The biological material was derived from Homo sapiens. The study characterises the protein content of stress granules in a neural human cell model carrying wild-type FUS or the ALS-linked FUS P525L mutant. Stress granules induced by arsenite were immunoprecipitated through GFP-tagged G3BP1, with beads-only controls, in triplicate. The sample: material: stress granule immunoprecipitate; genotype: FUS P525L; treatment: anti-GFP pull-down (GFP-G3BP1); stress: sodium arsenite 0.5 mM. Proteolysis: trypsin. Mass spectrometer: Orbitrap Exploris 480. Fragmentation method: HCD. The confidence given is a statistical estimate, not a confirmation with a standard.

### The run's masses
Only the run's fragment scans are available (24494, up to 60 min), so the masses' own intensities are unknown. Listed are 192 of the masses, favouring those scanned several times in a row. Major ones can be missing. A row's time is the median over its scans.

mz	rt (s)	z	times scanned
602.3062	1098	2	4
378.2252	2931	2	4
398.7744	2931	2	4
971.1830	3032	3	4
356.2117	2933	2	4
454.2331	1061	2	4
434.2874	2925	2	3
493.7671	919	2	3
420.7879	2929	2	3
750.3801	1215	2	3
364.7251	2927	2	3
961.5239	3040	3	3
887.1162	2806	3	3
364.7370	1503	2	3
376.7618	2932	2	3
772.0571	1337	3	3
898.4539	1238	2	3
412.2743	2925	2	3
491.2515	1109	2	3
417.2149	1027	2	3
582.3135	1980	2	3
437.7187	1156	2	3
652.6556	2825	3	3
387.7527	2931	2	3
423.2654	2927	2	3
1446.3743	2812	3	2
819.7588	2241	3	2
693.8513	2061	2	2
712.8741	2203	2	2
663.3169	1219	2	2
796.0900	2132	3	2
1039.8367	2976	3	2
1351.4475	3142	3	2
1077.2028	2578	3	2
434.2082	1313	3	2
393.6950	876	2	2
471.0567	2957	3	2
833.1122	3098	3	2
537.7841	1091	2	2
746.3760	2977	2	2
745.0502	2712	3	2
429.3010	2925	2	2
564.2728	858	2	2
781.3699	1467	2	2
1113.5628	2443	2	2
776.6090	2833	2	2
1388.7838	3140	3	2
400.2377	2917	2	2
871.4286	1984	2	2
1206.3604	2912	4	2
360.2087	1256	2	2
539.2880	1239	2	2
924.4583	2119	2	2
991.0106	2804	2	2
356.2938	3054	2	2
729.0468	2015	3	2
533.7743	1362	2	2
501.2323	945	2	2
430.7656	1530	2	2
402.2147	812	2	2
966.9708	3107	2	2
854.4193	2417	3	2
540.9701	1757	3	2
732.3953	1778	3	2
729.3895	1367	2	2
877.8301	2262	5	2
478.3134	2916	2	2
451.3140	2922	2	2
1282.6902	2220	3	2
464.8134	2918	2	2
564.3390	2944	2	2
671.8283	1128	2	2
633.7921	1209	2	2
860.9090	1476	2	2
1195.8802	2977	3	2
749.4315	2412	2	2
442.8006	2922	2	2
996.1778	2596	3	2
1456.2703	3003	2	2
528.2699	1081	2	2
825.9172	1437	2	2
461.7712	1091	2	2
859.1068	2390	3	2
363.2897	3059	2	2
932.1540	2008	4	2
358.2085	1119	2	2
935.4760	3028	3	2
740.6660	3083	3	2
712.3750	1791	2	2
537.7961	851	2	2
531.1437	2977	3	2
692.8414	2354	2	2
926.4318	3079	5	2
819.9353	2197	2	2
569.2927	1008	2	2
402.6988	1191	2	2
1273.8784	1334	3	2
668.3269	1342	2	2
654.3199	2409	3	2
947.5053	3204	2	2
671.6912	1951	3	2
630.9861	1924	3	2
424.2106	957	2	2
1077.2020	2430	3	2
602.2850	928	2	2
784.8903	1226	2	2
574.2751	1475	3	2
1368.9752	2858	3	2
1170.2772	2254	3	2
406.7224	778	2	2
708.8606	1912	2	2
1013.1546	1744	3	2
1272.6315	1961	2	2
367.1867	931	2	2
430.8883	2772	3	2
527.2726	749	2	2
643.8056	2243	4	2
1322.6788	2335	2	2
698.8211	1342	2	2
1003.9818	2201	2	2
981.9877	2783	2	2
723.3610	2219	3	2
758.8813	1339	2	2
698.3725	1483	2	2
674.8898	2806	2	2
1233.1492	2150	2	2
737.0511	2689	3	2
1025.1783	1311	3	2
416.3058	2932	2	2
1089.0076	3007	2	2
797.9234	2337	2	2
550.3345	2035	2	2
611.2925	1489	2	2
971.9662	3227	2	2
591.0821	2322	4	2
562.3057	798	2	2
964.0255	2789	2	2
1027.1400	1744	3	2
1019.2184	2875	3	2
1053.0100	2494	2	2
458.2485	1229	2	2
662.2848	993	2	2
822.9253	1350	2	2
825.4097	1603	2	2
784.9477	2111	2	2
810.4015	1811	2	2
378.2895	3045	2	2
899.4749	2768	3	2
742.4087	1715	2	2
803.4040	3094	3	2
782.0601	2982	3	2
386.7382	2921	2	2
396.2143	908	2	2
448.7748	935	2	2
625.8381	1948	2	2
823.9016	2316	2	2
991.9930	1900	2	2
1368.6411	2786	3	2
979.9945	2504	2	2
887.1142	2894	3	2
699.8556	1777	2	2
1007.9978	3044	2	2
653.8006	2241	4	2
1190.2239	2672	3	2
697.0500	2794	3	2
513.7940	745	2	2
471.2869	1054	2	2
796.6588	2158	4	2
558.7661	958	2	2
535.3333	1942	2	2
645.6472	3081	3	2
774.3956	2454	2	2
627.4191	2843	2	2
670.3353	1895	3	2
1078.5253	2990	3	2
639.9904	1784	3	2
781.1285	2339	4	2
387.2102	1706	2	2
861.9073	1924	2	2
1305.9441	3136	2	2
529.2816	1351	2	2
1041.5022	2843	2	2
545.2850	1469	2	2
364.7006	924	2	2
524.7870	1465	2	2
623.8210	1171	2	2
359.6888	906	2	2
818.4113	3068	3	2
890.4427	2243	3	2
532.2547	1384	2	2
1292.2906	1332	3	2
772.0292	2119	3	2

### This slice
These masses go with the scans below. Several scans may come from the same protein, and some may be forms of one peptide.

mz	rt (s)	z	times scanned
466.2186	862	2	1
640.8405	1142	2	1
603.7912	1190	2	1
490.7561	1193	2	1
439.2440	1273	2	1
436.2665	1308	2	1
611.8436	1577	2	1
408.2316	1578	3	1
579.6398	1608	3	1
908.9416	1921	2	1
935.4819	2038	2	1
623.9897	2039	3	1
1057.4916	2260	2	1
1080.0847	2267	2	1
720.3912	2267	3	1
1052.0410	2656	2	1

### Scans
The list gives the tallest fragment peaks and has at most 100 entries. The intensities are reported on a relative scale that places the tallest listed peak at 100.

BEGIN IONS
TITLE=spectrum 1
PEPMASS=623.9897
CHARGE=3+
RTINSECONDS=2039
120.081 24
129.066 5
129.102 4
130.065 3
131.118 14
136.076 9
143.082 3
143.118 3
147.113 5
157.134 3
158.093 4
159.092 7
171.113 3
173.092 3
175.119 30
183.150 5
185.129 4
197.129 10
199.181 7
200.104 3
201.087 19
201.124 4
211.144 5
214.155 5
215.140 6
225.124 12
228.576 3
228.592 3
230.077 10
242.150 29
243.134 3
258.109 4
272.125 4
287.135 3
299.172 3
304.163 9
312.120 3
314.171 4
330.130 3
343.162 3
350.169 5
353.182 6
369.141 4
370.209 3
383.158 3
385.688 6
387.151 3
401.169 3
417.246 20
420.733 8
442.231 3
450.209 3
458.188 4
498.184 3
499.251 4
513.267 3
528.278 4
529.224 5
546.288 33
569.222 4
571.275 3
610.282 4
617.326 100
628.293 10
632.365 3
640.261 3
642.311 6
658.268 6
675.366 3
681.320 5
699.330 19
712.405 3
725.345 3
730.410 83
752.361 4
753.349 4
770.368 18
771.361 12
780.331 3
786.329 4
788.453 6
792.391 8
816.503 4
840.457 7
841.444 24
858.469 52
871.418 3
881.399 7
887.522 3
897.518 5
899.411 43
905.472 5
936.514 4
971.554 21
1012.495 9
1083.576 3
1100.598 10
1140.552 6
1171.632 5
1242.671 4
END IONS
Best hit: LQGAEEAAELQLAELER, firm
Protein: Pericentrin (PCNT, O95613)
What each peak is:
617.326: y5
730.410: y6
858.469: y7
899.411: b9
546.288: y4
175.119: y1
242.150: b2
841.444: y7-NH3
971.554: y8
417.246: y3
201.087: internal AE
699.330: b7
770.368: b8
225.124: b2-NH3
628.293: b6
1100.598: y9
304.163: y2
1012.495: b10
420.733: y7-H2O++
881.399: b9-H2O
840.457: y7-H2O
1140.552: b11
215.140: internal EL-CO
353.182: b4-NH3
1171.632: y10
681.320: b7-H2O
214.155: a2
129.066: internal GA
499.251: b5
314.171: internal AEL
528.278: y4-H2O
752.361: b8-H2O
610.282: b6-H2O
272.125: internal EAA
1242.671: y11
185.129: internal LA
158.093: y1-NH3
753.349: b8-NH3
258.109: internal GAE
143.082: internal AA
243.134: internal EL
157.134: internal LA-CO
299.172: b3
287.135: y2-NH3
173.092: internal AE-CO
712.405: y6-H2O
312.120: internal AEE-H2O
442.231: internal AELQ
1083.576: y9-NH3
330.130: internal AEE
401.169: internal AEEA
370.209: b4
871.418: a9
387.151: internal GAEE

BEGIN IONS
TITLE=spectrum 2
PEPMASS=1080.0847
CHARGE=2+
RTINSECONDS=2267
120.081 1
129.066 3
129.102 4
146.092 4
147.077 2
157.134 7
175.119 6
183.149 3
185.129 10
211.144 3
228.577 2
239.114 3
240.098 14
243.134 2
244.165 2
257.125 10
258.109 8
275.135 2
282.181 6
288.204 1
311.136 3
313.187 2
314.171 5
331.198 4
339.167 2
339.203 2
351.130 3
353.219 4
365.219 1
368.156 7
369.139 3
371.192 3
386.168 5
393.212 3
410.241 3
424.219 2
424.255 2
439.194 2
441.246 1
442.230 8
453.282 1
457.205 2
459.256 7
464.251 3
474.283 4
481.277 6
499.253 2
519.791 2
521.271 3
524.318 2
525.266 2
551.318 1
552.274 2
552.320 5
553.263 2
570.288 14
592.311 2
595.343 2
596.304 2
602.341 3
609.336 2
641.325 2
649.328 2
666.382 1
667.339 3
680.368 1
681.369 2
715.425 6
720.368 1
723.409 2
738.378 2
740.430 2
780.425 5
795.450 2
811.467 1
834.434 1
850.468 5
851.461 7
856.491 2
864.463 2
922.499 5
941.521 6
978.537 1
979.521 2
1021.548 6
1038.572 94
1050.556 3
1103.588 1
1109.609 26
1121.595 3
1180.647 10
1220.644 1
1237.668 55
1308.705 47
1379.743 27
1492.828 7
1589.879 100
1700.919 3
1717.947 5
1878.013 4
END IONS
Best hit: ALEQQPLAAGAAPPELQWLR, firm
Protein: Pericentrin (PCNT, O95613)
What each peak is:
1589.879: y15
1038.572: y8
1237.668: y11
1308.705: y12
1379.743: y13
1109.609: y9
570.288: b5
240.098: internal EQ-H2O
1180.647: y10
185.129: b2
257.125: internal QQ
258.109: internal EQ
442.230: b4
851.461: b8
157.134: a2
1492.828: y14
368.156: internal EQQ-H2O
175.119: y1
282.181: internal PLA
715.425: y5
941.521: y7
481.277: internal PLAAGA
1021.548: y8-NH3
314.171: b3
1717.947: y16
850.468: y16-H2O++
922.499: b9
386.168: internal EQQ
780.425: b7
474.283: y3
353.219: internal PLAA
129.066: internal AG
211.144: internal PL
371.192: internal LEQ
667.339: b6
602.341: y4
183.149: internal PL-CO
1050.556: b11
1700.919: y16-NH3
1121.595: b12
410.241: internal QPLA
553.263: b5-NH3
339.203: internal QPL
795.450: y15++
313.187: internal LAAG
243.134: internal LE
499.253: internal LEQQ
424.219: b4-H2O
552.274: b5-H2O
979.521: b10
681.369: y13-H2O++
649.328: b6-H2O
834.434: b8-NH3
1103.588: b12-H2O
288.204: y2
1220.644: y11-NH3

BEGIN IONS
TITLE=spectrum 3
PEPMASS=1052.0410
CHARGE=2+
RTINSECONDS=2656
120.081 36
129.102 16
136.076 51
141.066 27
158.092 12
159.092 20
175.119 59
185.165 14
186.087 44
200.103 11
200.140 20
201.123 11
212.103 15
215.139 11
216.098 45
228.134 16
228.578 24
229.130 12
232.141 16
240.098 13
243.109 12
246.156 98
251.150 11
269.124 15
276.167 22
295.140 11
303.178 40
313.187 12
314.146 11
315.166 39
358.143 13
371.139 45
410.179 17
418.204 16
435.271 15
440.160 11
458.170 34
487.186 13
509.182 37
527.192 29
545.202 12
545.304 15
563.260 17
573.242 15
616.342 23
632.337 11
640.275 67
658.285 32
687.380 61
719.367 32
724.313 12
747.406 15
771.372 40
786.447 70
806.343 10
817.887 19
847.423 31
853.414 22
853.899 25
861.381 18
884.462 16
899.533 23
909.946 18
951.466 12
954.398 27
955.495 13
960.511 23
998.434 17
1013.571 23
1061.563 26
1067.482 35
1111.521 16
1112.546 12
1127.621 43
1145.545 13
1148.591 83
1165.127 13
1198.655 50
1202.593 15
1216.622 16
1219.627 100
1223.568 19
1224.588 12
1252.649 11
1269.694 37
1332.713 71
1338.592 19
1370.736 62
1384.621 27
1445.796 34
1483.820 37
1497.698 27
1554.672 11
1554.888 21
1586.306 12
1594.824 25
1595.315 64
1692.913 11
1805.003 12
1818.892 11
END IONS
Best hit: [Gln->pyro-Glu]-QQMSSLLLASTLQSTLDAGR, firm
Protein: Pericentrin (PCNT, O95613)
What each peak is:
1219.627: y12
1148.591: y11
1332.713: y13
640.275: b6-H2O
175.119: y1
371.139: b3
771.372: b7
303.178: y3
1445.796: y14
458.170: b4
658.285: b6
719.367: y7
847.423: y8
527.192: b5-H2O
1061.563: y10
960.511: y9
232.141: y2
884.462: b8
418.204: y4
212.103: a2
1202.593: y12-NH3
240.098: b2
955.495: b9
158.092: y1-NH3
545.202: b5
632.337: y6
440.160: b4-H2O

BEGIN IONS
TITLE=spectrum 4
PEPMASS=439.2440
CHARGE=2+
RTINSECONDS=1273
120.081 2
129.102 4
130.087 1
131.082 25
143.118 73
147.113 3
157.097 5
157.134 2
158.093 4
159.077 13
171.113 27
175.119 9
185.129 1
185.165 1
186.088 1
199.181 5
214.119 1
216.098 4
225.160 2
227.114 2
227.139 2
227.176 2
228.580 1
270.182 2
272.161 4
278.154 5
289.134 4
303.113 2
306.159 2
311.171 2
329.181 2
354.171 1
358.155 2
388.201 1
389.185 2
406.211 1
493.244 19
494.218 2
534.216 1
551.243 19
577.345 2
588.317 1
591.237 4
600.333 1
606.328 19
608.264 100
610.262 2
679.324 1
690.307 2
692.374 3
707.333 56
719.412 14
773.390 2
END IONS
Best hit: SALLSQMK, firm
Protein: Pericentrin (PCNT, O95613)
What each peak is:
131.082: a2
493.244: y4
606.328: y5
719.412: y6
159.077: b2
278.154: y2
129.102: y1-H2O
272.161: b3
147.113: y1
389.185: y3-NH3
329.181: internal LSQ
311.171: internal LSQ-H2O
406.211: y3
130.087: y1-NH3
588.317: y5-H2O
388.201: y3-H2O
600.333: b6
Another precursor seems to contribute: GIVGGGMMR (2+, m/z 439.22): b2 171.113, y1 175.119, b3 270.182, y2 306.159, y4 494.218, y5 551.243, y6 608.264, y7 707.333

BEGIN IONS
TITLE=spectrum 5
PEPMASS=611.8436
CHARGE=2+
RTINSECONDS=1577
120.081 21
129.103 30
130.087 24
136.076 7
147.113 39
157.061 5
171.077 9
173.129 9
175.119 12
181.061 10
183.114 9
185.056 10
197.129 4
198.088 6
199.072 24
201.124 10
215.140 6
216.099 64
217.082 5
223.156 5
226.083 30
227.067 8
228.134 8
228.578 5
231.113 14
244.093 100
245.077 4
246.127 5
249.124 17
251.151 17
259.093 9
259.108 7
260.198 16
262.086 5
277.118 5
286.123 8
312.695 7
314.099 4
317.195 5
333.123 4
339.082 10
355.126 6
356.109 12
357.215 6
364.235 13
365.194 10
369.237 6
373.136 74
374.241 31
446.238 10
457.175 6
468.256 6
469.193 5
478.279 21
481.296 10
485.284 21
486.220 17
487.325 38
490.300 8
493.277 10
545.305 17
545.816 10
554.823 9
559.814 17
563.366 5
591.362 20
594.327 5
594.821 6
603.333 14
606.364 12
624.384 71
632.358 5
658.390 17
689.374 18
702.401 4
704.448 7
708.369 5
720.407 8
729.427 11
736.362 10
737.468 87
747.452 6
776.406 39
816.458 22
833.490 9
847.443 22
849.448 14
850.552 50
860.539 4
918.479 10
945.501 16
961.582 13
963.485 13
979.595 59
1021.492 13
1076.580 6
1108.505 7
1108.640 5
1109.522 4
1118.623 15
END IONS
Best hit: NEEILHLNLK, firm
Protein: Pericentrin (PCNT, O95613)
What each peak is:
244.093: b2
737.468: y6
373.136: b3
624.384: y5
216.099: a2
979.595: y8
850.552: y7
147.113: y1
487.325: y4
374.241: y3
129.103: y1-H2O
226.083: b2-H2O
130.087: y1-NH3
478.279: internal LHLN
486.220: b4
251.151: internal LH
260.198: y2
603.333: precursor-NH3++
849.448: b7
364.235: internal ILH
963.485: b8
961.582: y8-H2O
356.109: b3-NH3
365.194: internal HLN
481.296: y8-H2O++
736.362: b6
545.816: y9-H2O++
493.277: internal EILH
259.093: internal EE
554.823: y9++
227.067: b2-NH3
490.300: y8++
228.134: internal LN
312.695: y5++
355.126: b3-H2O
357.215: y3-NH3
369.237: y6++
1076.580: b9
223.156: internal LH-CO
1108.640: y9
469.193: b4-NH3
708.369: a6

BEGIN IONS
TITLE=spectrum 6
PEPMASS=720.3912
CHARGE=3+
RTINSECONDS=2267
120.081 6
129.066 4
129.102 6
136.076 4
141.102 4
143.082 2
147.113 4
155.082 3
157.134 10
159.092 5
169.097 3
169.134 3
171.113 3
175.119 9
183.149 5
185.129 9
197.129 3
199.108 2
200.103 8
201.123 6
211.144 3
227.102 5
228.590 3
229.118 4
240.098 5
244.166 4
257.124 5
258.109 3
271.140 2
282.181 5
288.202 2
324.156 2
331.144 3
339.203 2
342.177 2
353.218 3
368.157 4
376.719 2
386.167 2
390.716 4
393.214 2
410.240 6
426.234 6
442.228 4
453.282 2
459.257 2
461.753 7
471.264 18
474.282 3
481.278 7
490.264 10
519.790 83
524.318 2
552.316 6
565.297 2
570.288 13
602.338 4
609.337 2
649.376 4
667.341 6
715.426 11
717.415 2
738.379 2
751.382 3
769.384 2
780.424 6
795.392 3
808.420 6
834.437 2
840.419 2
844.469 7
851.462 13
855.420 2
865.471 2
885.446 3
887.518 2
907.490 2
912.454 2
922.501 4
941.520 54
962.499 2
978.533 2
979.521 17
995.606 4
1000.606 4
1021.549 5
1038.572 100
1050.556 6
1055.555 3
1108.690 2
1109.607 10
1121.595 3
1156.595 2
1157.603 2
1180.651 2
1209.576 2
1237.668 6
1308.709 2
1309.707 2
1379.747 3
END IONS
Same neutral mass as scan 2, in a different charge state and at about the same time. Shared peaks include that scan's y5, y7, y8, y9, y10, y11, y12 and y13.
Best hit: ALEQQPLAAGAAPPELQWLR, firm
Protein: Pericentrin (PCNT, O95613)
What each peak is:
1038.572: y8
519.790: y8++
941.520: y7
471.264: y7++
979.521: b10
851.462: b8
570.288: b5
715.426: y5
157.134: a2
1109.607: y9
175.119: y1
185.129: b2
200.103: internal AAG
844.469: y6
481.278: internal PLAAGA
780.424: b7
1050.556: b11
1237.668: y11
410.240: internal QPLA
667.341: b6
240.098: internal EQ-H2O
282.181: internal PLA
1021.549: y8-NH3
183.149: internal PL-CO
257.124: internal QQ
159.092: immonium W
227.102: internal PE
922.501: b9
141.102: internal AP-CO
602.338: y4
368.157: internal EQQ-H2O
129.066: internal AG
442.228: b4
258.109: internal EQ
1379.747: y13
474.282: y3
353.218: internal PLAA
751.382: internal PPELQW
211.144: internal PL
169.097: internal AP
1121.595: b12
1309.707: y12 isotope
288.202: y2
199.108: internal PE-CO
1308.709: y12
962.499: b10-NH3
1180.651: y10
143.082: internal AA
386.167: internal EQQ
834.437: b8-NH3
324.156: internal PPE
339.203: internal QPL
271.140: internal AAGA
565.297: internal PPELQ

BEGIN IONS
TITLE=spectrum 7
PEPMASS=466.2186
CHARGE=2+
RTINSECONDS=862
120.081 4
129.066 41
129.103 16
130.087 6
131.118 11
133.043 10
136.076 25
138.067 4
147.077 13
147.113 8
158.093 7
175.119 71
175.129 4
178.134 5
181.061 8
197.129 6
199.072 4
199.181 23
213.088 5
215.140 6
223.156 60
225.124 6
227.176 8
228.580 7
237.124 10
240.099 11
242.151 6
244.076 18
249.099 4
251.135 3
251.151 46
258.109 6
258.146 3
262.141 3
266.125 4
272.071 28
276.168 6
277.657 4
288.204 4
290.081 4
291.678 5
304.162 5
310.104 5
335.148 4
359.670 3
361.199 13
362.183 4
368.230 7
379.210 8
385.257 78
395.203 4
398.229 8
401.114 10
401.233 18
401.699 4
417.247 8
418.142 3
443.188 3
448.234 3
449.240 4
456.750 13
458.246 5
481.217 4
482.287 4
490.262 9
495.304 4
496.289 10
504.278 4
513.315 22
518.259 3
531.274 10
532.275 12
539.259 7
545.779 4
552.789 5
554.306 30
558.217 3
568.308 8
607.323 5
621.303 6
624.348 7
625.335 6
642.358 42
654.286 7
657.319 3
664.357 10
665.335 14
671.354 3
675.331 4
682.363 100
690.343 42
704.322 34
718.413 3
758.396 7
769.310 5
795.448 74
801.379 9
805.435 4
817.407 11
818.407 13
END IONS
Best hit: EC[Carbamidomethyl]EQPIR, firm
Protein: Pericentrin (PCNT, O95613)
What each peak is:
385.257: y3
175.119: y1
642.358: y5
272.071: b2-H2O
513.315: y4
496.289: y4-NH3
401.114: b3-H2O
133.043: immonium C(cam)
624.348: y5-H2O
158.093: y1-NH3
368.230: y3-NH3
625.335: y5-NH3
290.081: b2
288.204: y2
495.304: y4-H2O
401.699: y6++
418.142: internal C[Carbamidomethyl]EQ

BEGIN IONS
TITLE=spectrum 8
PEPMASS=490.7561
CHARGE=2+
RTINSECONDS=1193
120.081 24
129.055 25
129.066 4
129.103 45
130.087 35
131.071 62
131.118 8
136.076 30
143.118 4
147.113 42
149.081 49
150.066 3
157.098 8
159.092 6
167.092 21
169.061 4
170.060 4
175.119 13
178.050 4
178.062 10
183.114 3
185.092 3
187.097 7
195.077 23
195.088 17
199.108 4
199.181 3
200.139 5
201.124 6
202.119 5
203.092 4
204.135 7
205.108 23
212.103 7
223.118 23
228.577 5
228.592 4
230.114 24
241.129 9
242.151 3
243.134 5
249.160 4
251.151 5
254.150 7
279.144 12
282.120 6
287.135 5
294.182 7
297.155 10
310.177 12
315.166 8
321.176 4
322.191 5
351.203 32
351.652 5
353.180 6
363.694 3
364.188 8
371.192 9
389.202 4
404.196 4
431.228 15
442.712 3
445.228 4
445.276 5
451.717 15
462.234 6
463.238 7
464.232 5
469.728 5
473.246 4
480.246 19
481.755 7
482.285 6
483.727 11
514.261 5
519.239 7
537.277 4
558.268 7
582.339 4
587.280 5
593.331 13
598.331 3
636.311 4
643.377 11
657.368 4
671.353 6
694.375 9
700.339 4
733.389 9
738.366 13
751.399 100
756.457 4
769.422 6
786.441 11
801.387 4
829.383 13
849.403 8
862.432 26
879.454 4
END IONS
Best hit: TQGTLEGFK, firm
Protein: Pericentrin (PCNT, O95613)
What each peak is:
751.399: y7
129.103: y1-H2O
147.113: y1
130.087: y1-NH3
351.203: y3
862.432: y8-NH3
230.114: b2
120.081: immonium F
480.246: y4
431.228: y8-H2O++
593.331: y5
733.389: y7-H2O
694.375: y6
212.103: b2-H2O
294.182: y2
481.755: precursor-H2O++
462.234: y4-H2O
202.119: a2
287.135: b3
879.454: y8

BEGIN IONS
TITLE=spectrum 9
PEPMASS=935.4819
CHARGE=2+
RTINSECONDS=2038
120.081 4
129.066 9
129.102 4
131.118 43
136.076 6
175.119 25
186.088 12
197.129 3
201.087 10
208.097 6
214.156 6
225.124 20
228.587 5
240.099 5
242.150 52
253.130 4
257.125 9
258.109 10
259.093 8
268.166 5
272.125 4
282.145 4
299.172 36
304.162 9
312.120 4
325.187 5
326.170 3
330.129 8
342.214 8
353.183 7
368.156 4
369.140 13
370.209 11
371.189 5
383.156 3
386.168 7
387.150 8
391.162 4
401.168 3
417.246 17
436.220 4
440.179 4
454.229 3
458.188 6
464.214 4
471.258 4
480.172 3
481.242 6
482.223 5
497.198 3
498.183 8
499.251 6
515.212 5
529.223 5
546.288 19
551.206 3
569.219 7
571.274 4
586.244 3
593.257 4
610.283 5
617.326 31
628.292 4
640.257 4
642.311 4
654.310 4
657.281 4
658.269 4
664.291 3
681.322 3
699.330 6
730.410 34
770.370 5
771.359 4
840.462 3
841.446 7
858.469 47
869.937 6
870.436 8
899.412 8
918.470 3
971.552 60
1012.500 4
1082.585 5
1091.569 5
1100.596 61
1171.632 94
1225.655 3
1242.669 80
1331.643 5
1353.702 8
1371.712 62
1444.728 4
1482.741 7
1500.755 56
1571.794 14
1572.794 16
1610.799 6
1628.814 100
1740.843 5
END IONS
Same neutral mass as scan 1, in a different charge state and at about the same time. The peaks in common include scan 1's y4, y5, y6, y7, y8, y9, y10 and y11.
Best hit: LQGAEEAAELQLAELER, firm
Protein: Pericentrin (PCNT, O95613)
What each peak is:
1628.814: y15
1171.632: y10
1242.669: y11
1371.712: y12
1100.596: y9
971.552: y8
1500.755: y13
242.150: b2
858.469: y7
299.172: b3
730.410: y6
617.326: y5
175.119: y1
225.124: b2-NH3
546.288: y4
417.246: y3
1572.794: y14 isotope
1571.794: y14
186.088: internal QG
370.209: b4
258.109: internal GAE
201.087: internal AE
257.125: internal QGA
129.066: internal GA
304.162: y2
870.436: y16-H2O++ isotope
330.129: internal AEE
899.412: b9
342.214: a4
259.093: internal EE
1353.702: y12-H2O
387.150: internal GAEE
841.446: y7-NH3
386.168: internal QGAE
1482.741: y13-H2O
353.183: b4-NH3
481.242: b5-H2O
499.251: b5
1610.799: y15-H2O
699.330: b7
869.937: y16-H2O++
214.156: a2
770.370: b8
1082.585: y9-H2O
610.283: b6-H2O
482.223: b5-NH3
240.099: internal GAE-H2O
628.292: b6
312.120: internal AEE-H2O
1012.500: b10
471.258: a5
282.145: b3-NH3
272.125: internal EAA
840.462: y7-H2O
681.322: b7-H2O
401.168: internal AEEA

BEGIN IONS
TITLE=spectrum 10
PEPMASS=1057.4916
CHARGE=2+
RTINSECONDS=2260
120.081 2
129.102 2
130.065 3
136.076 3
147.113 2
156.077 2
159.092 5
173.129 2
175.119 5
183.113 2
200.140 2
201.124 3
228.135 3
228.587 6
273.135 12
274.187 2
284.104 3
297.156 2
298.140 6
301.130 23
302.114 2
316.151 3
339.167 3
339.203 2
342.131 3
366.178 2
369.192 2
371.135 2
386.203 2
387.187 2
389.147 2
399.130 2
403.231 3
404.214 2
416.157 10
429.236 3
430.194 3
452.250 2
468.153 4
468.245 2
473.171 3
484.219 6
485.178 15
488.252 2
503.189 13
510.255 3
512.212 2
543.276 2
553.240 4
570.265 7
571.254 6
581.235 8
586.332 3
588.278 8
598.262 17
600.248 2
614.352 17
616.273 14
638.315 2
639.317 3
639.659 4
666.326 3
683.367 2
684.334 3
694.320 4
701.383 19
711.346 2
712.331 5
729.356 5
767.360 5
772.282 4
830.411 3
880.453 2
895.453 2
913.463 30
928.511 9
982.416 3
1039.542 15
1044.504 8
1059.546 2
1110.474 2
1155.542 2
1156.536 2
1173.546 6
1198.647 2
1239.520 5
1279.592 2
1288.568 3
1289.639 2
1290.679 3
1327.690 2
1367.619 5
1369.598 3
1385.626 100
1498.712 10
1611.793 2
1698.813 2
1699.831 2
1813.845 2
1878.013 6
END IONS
Best hit: NWDSLIPDEMPDSPIQEK, firm
Protein: Pericentrin (PCNT, O95613)
What each peak is:
1385.626: y12
913.463: y8
301.130: b2
701.383: y6
598.262: b5-H2O
614.352: y5
485.178: b4-H2O
616.273: b5
503.189: b4
273.135: a2
416.157: b3
1498.712: y13
588.278: a5
1044.504: y9
298.140: internal DSL-H2O
1173.546: y10
712.331: b6-NH3
729.356: b6
1367.619: y12-H2O
159.092: immonium W
316.151: internal DSL
1288.568: y11
201.124: internal SL
284.104: b2-NH3
473.171: internal PDEM
342.131: internal PDE
510.255: internal PDSPI
429.236: internal DSLI
129.102: y1-H2O
389.147: internal WDS
895.453: y8-H2O
1156.536: y10-H2O isotope
404.214: y3
173.129: internal SL-CO
1611.793: y14
1155.542: y10-H2O
638.315: internal PDSPIQ
387.187: y3-NH3
399.130: b3-NH3
711.346: b6-H2O
1813.845: y16
386.203: y3-H2O
302.114: internal WD
371.135: internal WDS-H2O
683.367: y6-H2O
339.203: internal PIQ
147.113: y1
468.245: internal PIQE
183.113: internal SL-H2O
1698.813: y15

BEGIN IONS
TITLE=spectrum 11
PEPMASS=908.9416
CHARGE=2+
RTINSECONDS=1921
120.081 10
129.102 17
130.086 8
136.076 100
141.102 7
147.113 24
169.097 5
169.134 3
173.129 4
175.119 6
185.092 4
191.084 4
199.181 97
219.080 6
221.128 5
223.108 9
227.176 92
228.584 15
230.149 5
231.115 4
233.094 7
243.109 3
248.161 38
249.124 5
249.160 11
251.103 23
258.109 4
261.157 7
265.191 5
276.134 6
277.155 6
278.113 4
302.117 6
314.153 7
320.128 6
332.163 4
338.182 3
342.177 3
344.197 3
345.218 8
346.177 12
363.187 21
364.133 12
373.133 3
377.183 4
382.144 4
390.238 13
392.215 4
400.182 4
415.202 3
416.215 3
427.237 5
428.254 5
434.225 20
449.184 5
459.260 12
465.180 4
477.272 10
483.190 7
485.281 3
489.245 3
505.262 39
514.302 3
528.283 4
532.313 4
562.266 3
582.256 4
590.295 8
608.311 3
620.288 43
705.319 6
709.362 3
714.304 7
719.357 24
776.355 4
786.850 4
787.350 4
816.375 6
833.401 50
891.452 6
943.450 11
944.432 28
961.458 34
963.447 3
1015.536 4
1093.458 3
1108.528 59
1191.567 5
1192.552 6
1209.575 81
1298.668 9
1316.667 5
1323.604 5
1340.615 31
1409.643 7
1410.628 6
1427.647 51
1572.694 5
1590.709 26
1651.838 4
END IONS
Best hit: LLYSMTFQNVDAADTK, firm
Protein: Pericentrin (PCNT, O95613)
What each peak is:
136.076: immonium Y
199.181: a2
227.176: b2
1209.575: y11
1108.528: y10
1427.647: y13
833.401: y8
620.288: y6
505.262: y5
248.161: y2
961.458: y9
1340.615: y12
944.432: y9-NH3
1590.709: y14
147.113: y1
719.357: y7
251.103: internal YS
363.187: y3
434.225: y4
129.102: y1-H2O
390.238: b3
364.133: internal YSM-H2O
459.260: b4-H2O
943.450: y9-H2O
249.160: internal LY-CO
120.081: immonium F
477.272: b4
223.108: internal YS-CO
130.086: y1-NH3
590.295: b5-H2O
233.094: internal MT
1409.643: y13-H2O
483.190: internal YSMT
816.375: y8-NH3
1192.552: y11-NH3
320.128: internal SMT
277.155: internal LY
1410.628: y13-NH3
276.134: internal FQ
219.080: internal SM
302.117: internal SMT-H2O
705.319: y13-H2O++
249.124: internal TF
221.128: internal TF-CO
1572.694: y14-H2O
1191.567: y11-H2O
230.149: y2-H2O
258.109: internal DAA
787.350: y14-NH3++
382.144: internal YSM
231.115: internal TF-H2O
400.182: internal NVDA
191.084: internal SM-CO
377.183: internal TFQ
786.850: y14-H2O++
373.133: internal DAAD
489.245: internal FQNV
416.215: y4-H2O
709.362: b6
342.177: internal QNV
608.311: b5
243.109: internal QN

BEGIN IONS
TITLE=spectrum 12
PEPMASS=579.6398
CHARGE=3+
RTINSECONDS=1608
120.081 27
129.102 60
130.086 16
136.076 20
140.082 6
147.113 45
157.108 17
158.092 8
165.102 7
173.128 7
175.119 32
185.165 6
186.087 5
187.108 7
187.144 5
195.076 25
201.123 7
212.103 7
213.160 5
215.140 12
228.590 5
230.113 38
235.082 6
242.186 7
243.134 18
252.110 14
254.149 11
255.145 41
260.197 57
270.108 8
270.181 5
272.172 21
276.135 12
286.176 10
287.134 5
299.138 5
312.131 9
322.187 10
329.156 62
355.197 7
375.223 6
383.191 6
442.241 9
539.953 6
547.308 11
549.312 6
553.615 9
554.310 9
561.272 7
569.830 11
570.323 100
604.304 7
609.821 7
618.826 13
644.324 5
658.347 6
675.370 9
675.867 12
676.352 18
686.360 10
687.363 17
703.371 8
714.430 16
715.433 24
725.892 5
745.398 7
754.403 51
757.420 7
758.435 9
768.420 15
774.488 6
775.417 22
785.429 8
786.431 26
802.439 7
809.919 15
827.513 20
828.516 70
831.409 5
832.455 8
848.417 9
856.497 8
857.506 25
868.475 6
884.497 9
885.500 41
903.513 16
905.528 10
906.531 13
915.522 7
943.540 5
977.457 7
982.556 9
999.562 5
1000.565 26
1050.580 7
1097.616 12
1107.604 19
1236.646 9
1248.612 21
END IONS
Relative to scan 8, this peptide measures about 756.40 Da heavier. Recurring here: scan 8's b2, b3 and y1. Shifted by that mass: scan 8's y2 to 1050.580 (y9 here), y3 to 1107.604 (y10 here), y4 to 1236.646 (y11 here).
Best hit: TQGTLEGFKVETADLK, firm
Protein: Pericentrin (PCNT, O95613)
What each peak is:
129.102: y1-H2O
260.197: y2
754.403: y14++
147.113: y1
885.500: y8-H2O
230.113: b2
120.081: immonium F
775.417: y7
1107.604: y10
676.352: y6
903.513: y8
130.086: y1-NH3
809.919: y15-NH3++
618.826: y11++
675.867: y12++ isotope
547.308: y5
675.370: y12++
554.310: y10++
1236.646: y11
270.108: b3-NH3
745.398: y14-H2O++
212.103: b2-H2O
609.821: y11-H2O++
1050.580: y9
242.186: y2-H2O
375.223: y3
287.134: b3
725.892: y13++
Another precursor seems to contribute: RGDLPFVVPR (2+, m/z 578.34): y1 175.119, y2 272.172, b3 329.156, b4 442.241, b6 686.360, y6 714.430, b7 785.429, y7 827.513, b8 884.497, y9 999.562

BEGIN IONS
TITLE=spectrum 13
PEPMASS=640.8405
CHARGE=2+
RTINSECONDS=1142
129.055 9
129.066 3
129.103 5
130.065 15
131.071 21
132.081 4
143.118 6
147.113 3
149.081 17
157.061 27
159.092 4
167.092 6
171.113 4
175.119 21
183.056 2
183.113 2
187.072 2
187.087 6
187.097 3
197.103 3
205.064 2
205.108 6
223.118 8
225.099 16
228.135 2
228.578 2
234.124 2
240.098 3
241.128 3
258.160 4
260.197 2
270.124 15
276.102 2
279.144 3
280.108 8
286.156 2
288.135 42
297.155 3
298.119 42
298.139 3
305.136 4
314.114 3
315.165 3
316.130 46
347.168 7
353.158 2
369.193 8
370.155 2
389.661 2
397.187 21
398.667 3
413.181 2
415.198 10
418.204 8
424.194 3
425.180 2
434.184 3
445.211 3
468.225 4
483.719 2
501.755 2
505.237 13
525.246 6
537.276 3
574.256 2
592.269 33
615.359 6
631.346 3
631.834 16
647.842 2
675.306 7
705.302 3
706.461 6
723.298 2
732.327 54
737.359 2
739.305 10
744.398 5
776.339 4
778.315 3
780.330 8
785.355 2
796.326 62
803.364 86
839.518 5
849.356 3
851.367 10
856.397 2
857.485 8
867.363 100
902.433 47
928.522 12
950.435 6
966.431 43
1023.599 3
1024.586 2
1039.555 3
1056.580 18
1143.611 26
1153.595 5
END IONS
Best hit: HSQALEALQQR, good
Protein: Pericentrin (PCNT, O95613)
What each peak is:
1143.611: y10
175.119: y1
1056.580: y9
631.834: precursor-H2O++
225.099: b2
928.522: y8
857.485: y7
615.359: y5
744.398: y6
197.103: a2
424.194: b4
1039.555: y9-NH3
537.276: b5
737.359: b7
353.158: b3

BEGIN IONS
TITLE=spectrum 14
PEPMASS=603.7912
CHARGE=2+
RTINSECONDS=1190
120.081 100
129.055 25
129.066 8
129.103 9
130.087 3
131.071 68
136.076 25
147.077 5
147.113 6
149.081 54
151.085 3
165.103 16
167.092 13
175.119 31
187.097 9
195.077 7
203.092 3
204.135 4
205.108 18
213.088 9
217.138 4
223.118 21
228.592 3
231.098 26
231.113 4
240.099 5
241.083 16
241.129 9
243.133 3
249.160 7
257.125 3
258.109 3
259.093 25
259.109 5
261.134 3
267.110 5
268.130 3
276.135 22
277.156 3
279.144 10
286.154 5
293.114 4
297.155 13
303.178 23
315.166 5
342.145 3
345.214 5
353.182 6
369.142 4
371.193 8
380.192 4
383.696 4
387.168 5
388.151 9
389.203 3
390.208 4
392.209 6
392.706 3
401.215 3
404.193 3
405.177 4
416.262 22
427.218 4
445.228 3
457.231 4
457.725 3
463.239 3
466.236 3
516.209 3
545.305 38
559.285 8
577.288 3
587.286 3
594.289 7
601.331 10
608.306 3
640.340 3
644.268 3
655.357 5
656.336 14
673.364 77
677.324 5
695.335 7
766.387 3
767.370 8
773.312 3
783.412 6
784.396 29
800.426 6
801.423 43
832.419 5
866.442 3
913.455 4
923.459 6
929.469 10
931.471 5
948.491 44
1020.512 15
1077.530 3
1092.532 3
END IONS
Best hit: EEFQQEIQR, firm
Protein: Pericentrin (PCNT, O95613)
What each peak is:
120.081: immonium F
673.364: y5
948.491: y7
801.423: y6
545.305: y4
175.119: y1
784.396: y6-NH3
231.098: a2
259.093: b2
303.178: y2
276.135: internal FQ
416.262: y3
241.083: b2-H2O
656.336: y5-NH3
388.151: b3-H2O
371.193: internal QEI
353.182: internal QEI-H2O
392.209: y6-H2O++
783.412: y6-H2O
655.357: y5-H2O
387.168: internal EFQ-H2O
286.154: y2-NH3
240.099: internal QE-H2O
931.471: y7-NH3
405.177: internal EFQ
516.209: b4-H2O
466.236: y7-NH3++
392.706: y6-NH3++
401.215: y6++
257.125: internal QQ
1077.530: y8
644.268: b5-H2O
258.109: internal QE
243.133: internal EI
404.193: internal FQQ
773.312: b6-H2O

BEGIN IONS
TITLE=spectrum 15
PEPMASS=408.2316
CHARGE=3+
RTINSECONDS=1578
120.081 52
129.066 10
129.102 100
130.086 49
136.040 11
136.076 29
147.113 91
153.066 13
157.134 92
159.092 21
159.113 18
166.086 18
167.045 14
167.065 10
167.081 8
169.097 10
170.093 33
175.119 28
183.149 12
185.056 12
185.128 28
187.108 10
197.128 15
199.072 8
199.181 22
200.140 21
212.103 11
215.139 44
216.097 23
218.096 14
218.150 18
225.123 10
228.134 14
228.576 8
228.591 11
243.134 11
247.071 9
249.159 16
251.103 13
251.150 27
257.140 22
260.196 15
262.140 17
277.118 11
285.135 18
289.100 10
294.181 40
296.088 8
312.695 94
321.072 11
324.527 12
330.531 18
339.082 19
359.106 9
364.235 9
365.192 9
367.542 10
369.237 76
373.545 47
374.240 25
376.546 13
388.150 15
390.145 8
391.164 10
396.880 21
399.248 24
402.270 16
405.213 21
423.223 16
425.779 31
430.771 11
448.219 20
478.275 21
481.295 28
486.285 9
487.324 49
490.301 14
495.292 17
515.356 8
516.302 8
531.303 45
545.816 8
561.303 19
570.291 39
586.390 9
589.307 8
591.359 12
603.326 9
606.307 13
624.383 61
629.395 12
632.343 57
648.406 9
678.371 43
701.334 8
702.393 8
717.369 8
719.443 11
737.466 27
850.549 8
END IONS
The same neutral mass as scan 5, at another charge and at about the same time. The peaks in common include that scan's y3, y4, y5, y5++, y6, y6++, y7 and y8++.
Best hit: NEEILHLNLK, firm
Protein: Pericentrin (PCNT, O95613)
What each peak is:
129.102: y1-H2O
312.695: y5++
147.113: y1
369.237: y6++
624.383: y5
487.324: y4
130.086: y1-NH3
425.779: y7++
481.295: y8-H2O++
737.466: y6
374.240: y3
216.097: a2
478.275: internal LHLN
260.196: y2
490.301: y8++
364.235: internal ILH
365.192: internal HLN
545.816: y9-H2O++
850.549: y7

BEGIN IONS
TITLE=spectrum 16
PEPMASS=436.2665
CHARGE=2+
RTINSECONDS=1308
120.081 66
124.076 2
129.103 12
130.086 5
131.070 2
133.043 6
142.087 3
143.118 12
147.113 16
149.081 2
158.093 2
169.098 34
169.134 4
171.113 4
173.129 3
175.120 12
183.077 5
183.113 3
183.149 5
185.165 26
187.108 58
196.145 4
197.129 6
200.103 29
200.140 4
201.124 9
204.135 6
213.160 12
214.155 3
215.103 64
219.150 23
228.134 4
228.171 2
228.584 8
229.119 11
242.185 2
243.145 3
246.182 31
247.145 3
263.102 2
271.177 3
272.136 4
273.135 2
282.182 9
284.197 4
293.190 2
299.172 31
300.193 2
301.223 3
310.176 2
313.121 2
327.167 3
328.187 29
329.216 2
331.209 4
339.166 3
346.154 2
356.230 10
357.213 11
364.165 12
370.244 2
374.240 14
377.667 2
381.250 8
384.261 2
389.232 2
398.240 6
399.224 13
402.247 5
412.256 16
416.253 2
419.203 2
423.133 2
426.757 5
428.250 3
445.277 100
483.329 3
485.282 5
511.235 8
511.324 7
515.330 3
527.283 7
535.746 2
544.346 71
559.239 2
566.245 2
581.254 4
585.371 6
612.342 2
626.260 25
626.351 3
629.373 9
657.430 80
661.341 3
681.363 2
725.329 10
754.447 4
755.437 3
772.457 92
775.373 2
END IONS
Best hit: VDLVAQVK, firm
Protein: Pericentrin (PCNT, O95613)
What each peak is:
445.277: y4
772.457: y7
657.430: y6
544.346: y5
215.103: b2
187.108: a2
299.172: internal VAQ
246.182: y2
200.103: internal AQ
328.187: b3
185.165: internal LV-CO
147.113: y1
412.256: internal LVAQ
374.240: y3
399.224: internal DLVA
143.118: internal VA-CO
213.160: internal LV
129.103: y1-H2O
357.213: y3-NH3
229.119: internal DL
356.230: y3-H2O
201.124: internal DL-CO
398.240: internal VAQV
130.086: y1-NH3
200.140: internal QV-CO
171.113: internal VA
754.447: y7-H2O
284.197: internal LVA
228.134: internal QV
626.351: b6
755.437: y7-NH3
428.250: y4-NH3
228.171: y2-H2O
310.176: b3-H2O
300.193: a3
329.216: y6++

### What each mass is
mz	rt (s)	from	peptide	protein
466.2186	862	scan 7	EC[Carbamidomethyl]EQPIR	PCNT
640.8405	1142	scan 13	HSQALEALQQR	PCNT
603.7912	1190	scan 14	EEFQQEIQR	PCNT
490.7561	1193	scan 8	TQGTLEGFK	PCNT
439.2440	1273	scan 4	SALLSQMK	PCNT
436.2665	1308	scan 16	VDLVAQVK	PCNT
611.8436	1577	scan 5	NEEILHLNLK	PCNT
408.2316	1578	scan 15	NEEILHLNLK	PCNT
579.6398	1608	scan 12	TQGTLEGFKVETADLK	PCNT
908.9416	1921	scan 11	LLYSMTFQNVDAADTK	PCNT
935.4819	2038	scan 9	LQGAEEAAELQLAELER	PCNT
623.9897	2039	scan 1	LQGAEEAAELQLAELER	PCNT
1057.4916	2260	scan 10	NWDSLIPDEMPDSPIQEK	PCNT
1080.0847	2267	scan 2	ALEQQPLAAGAAPPELQWLR	PCNT
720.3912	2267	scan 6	ALEQQPLAAGAAPPELQWLR	PCNT
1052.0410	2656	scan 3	[Gln->pyro-Glu]-QQMSSLLLASTLQSTLDAGR	PCNT

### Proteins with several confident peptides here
- Scans 1, 2, 3, 4, 5, 6, 7, 8, 9, 10, 11, 12, 13, 14, 15 and 16: 13 peptides of Pericentrin (PCNT, O95613). These scans cover residues 1251-1257, 1333-1348, 1430-1437, 1493-1501, 1605-1624, 1673-1682, 1813-1840, 1904-1923, 2064-2071, 2080-2095 and 2165-2182 of its 3336 residues.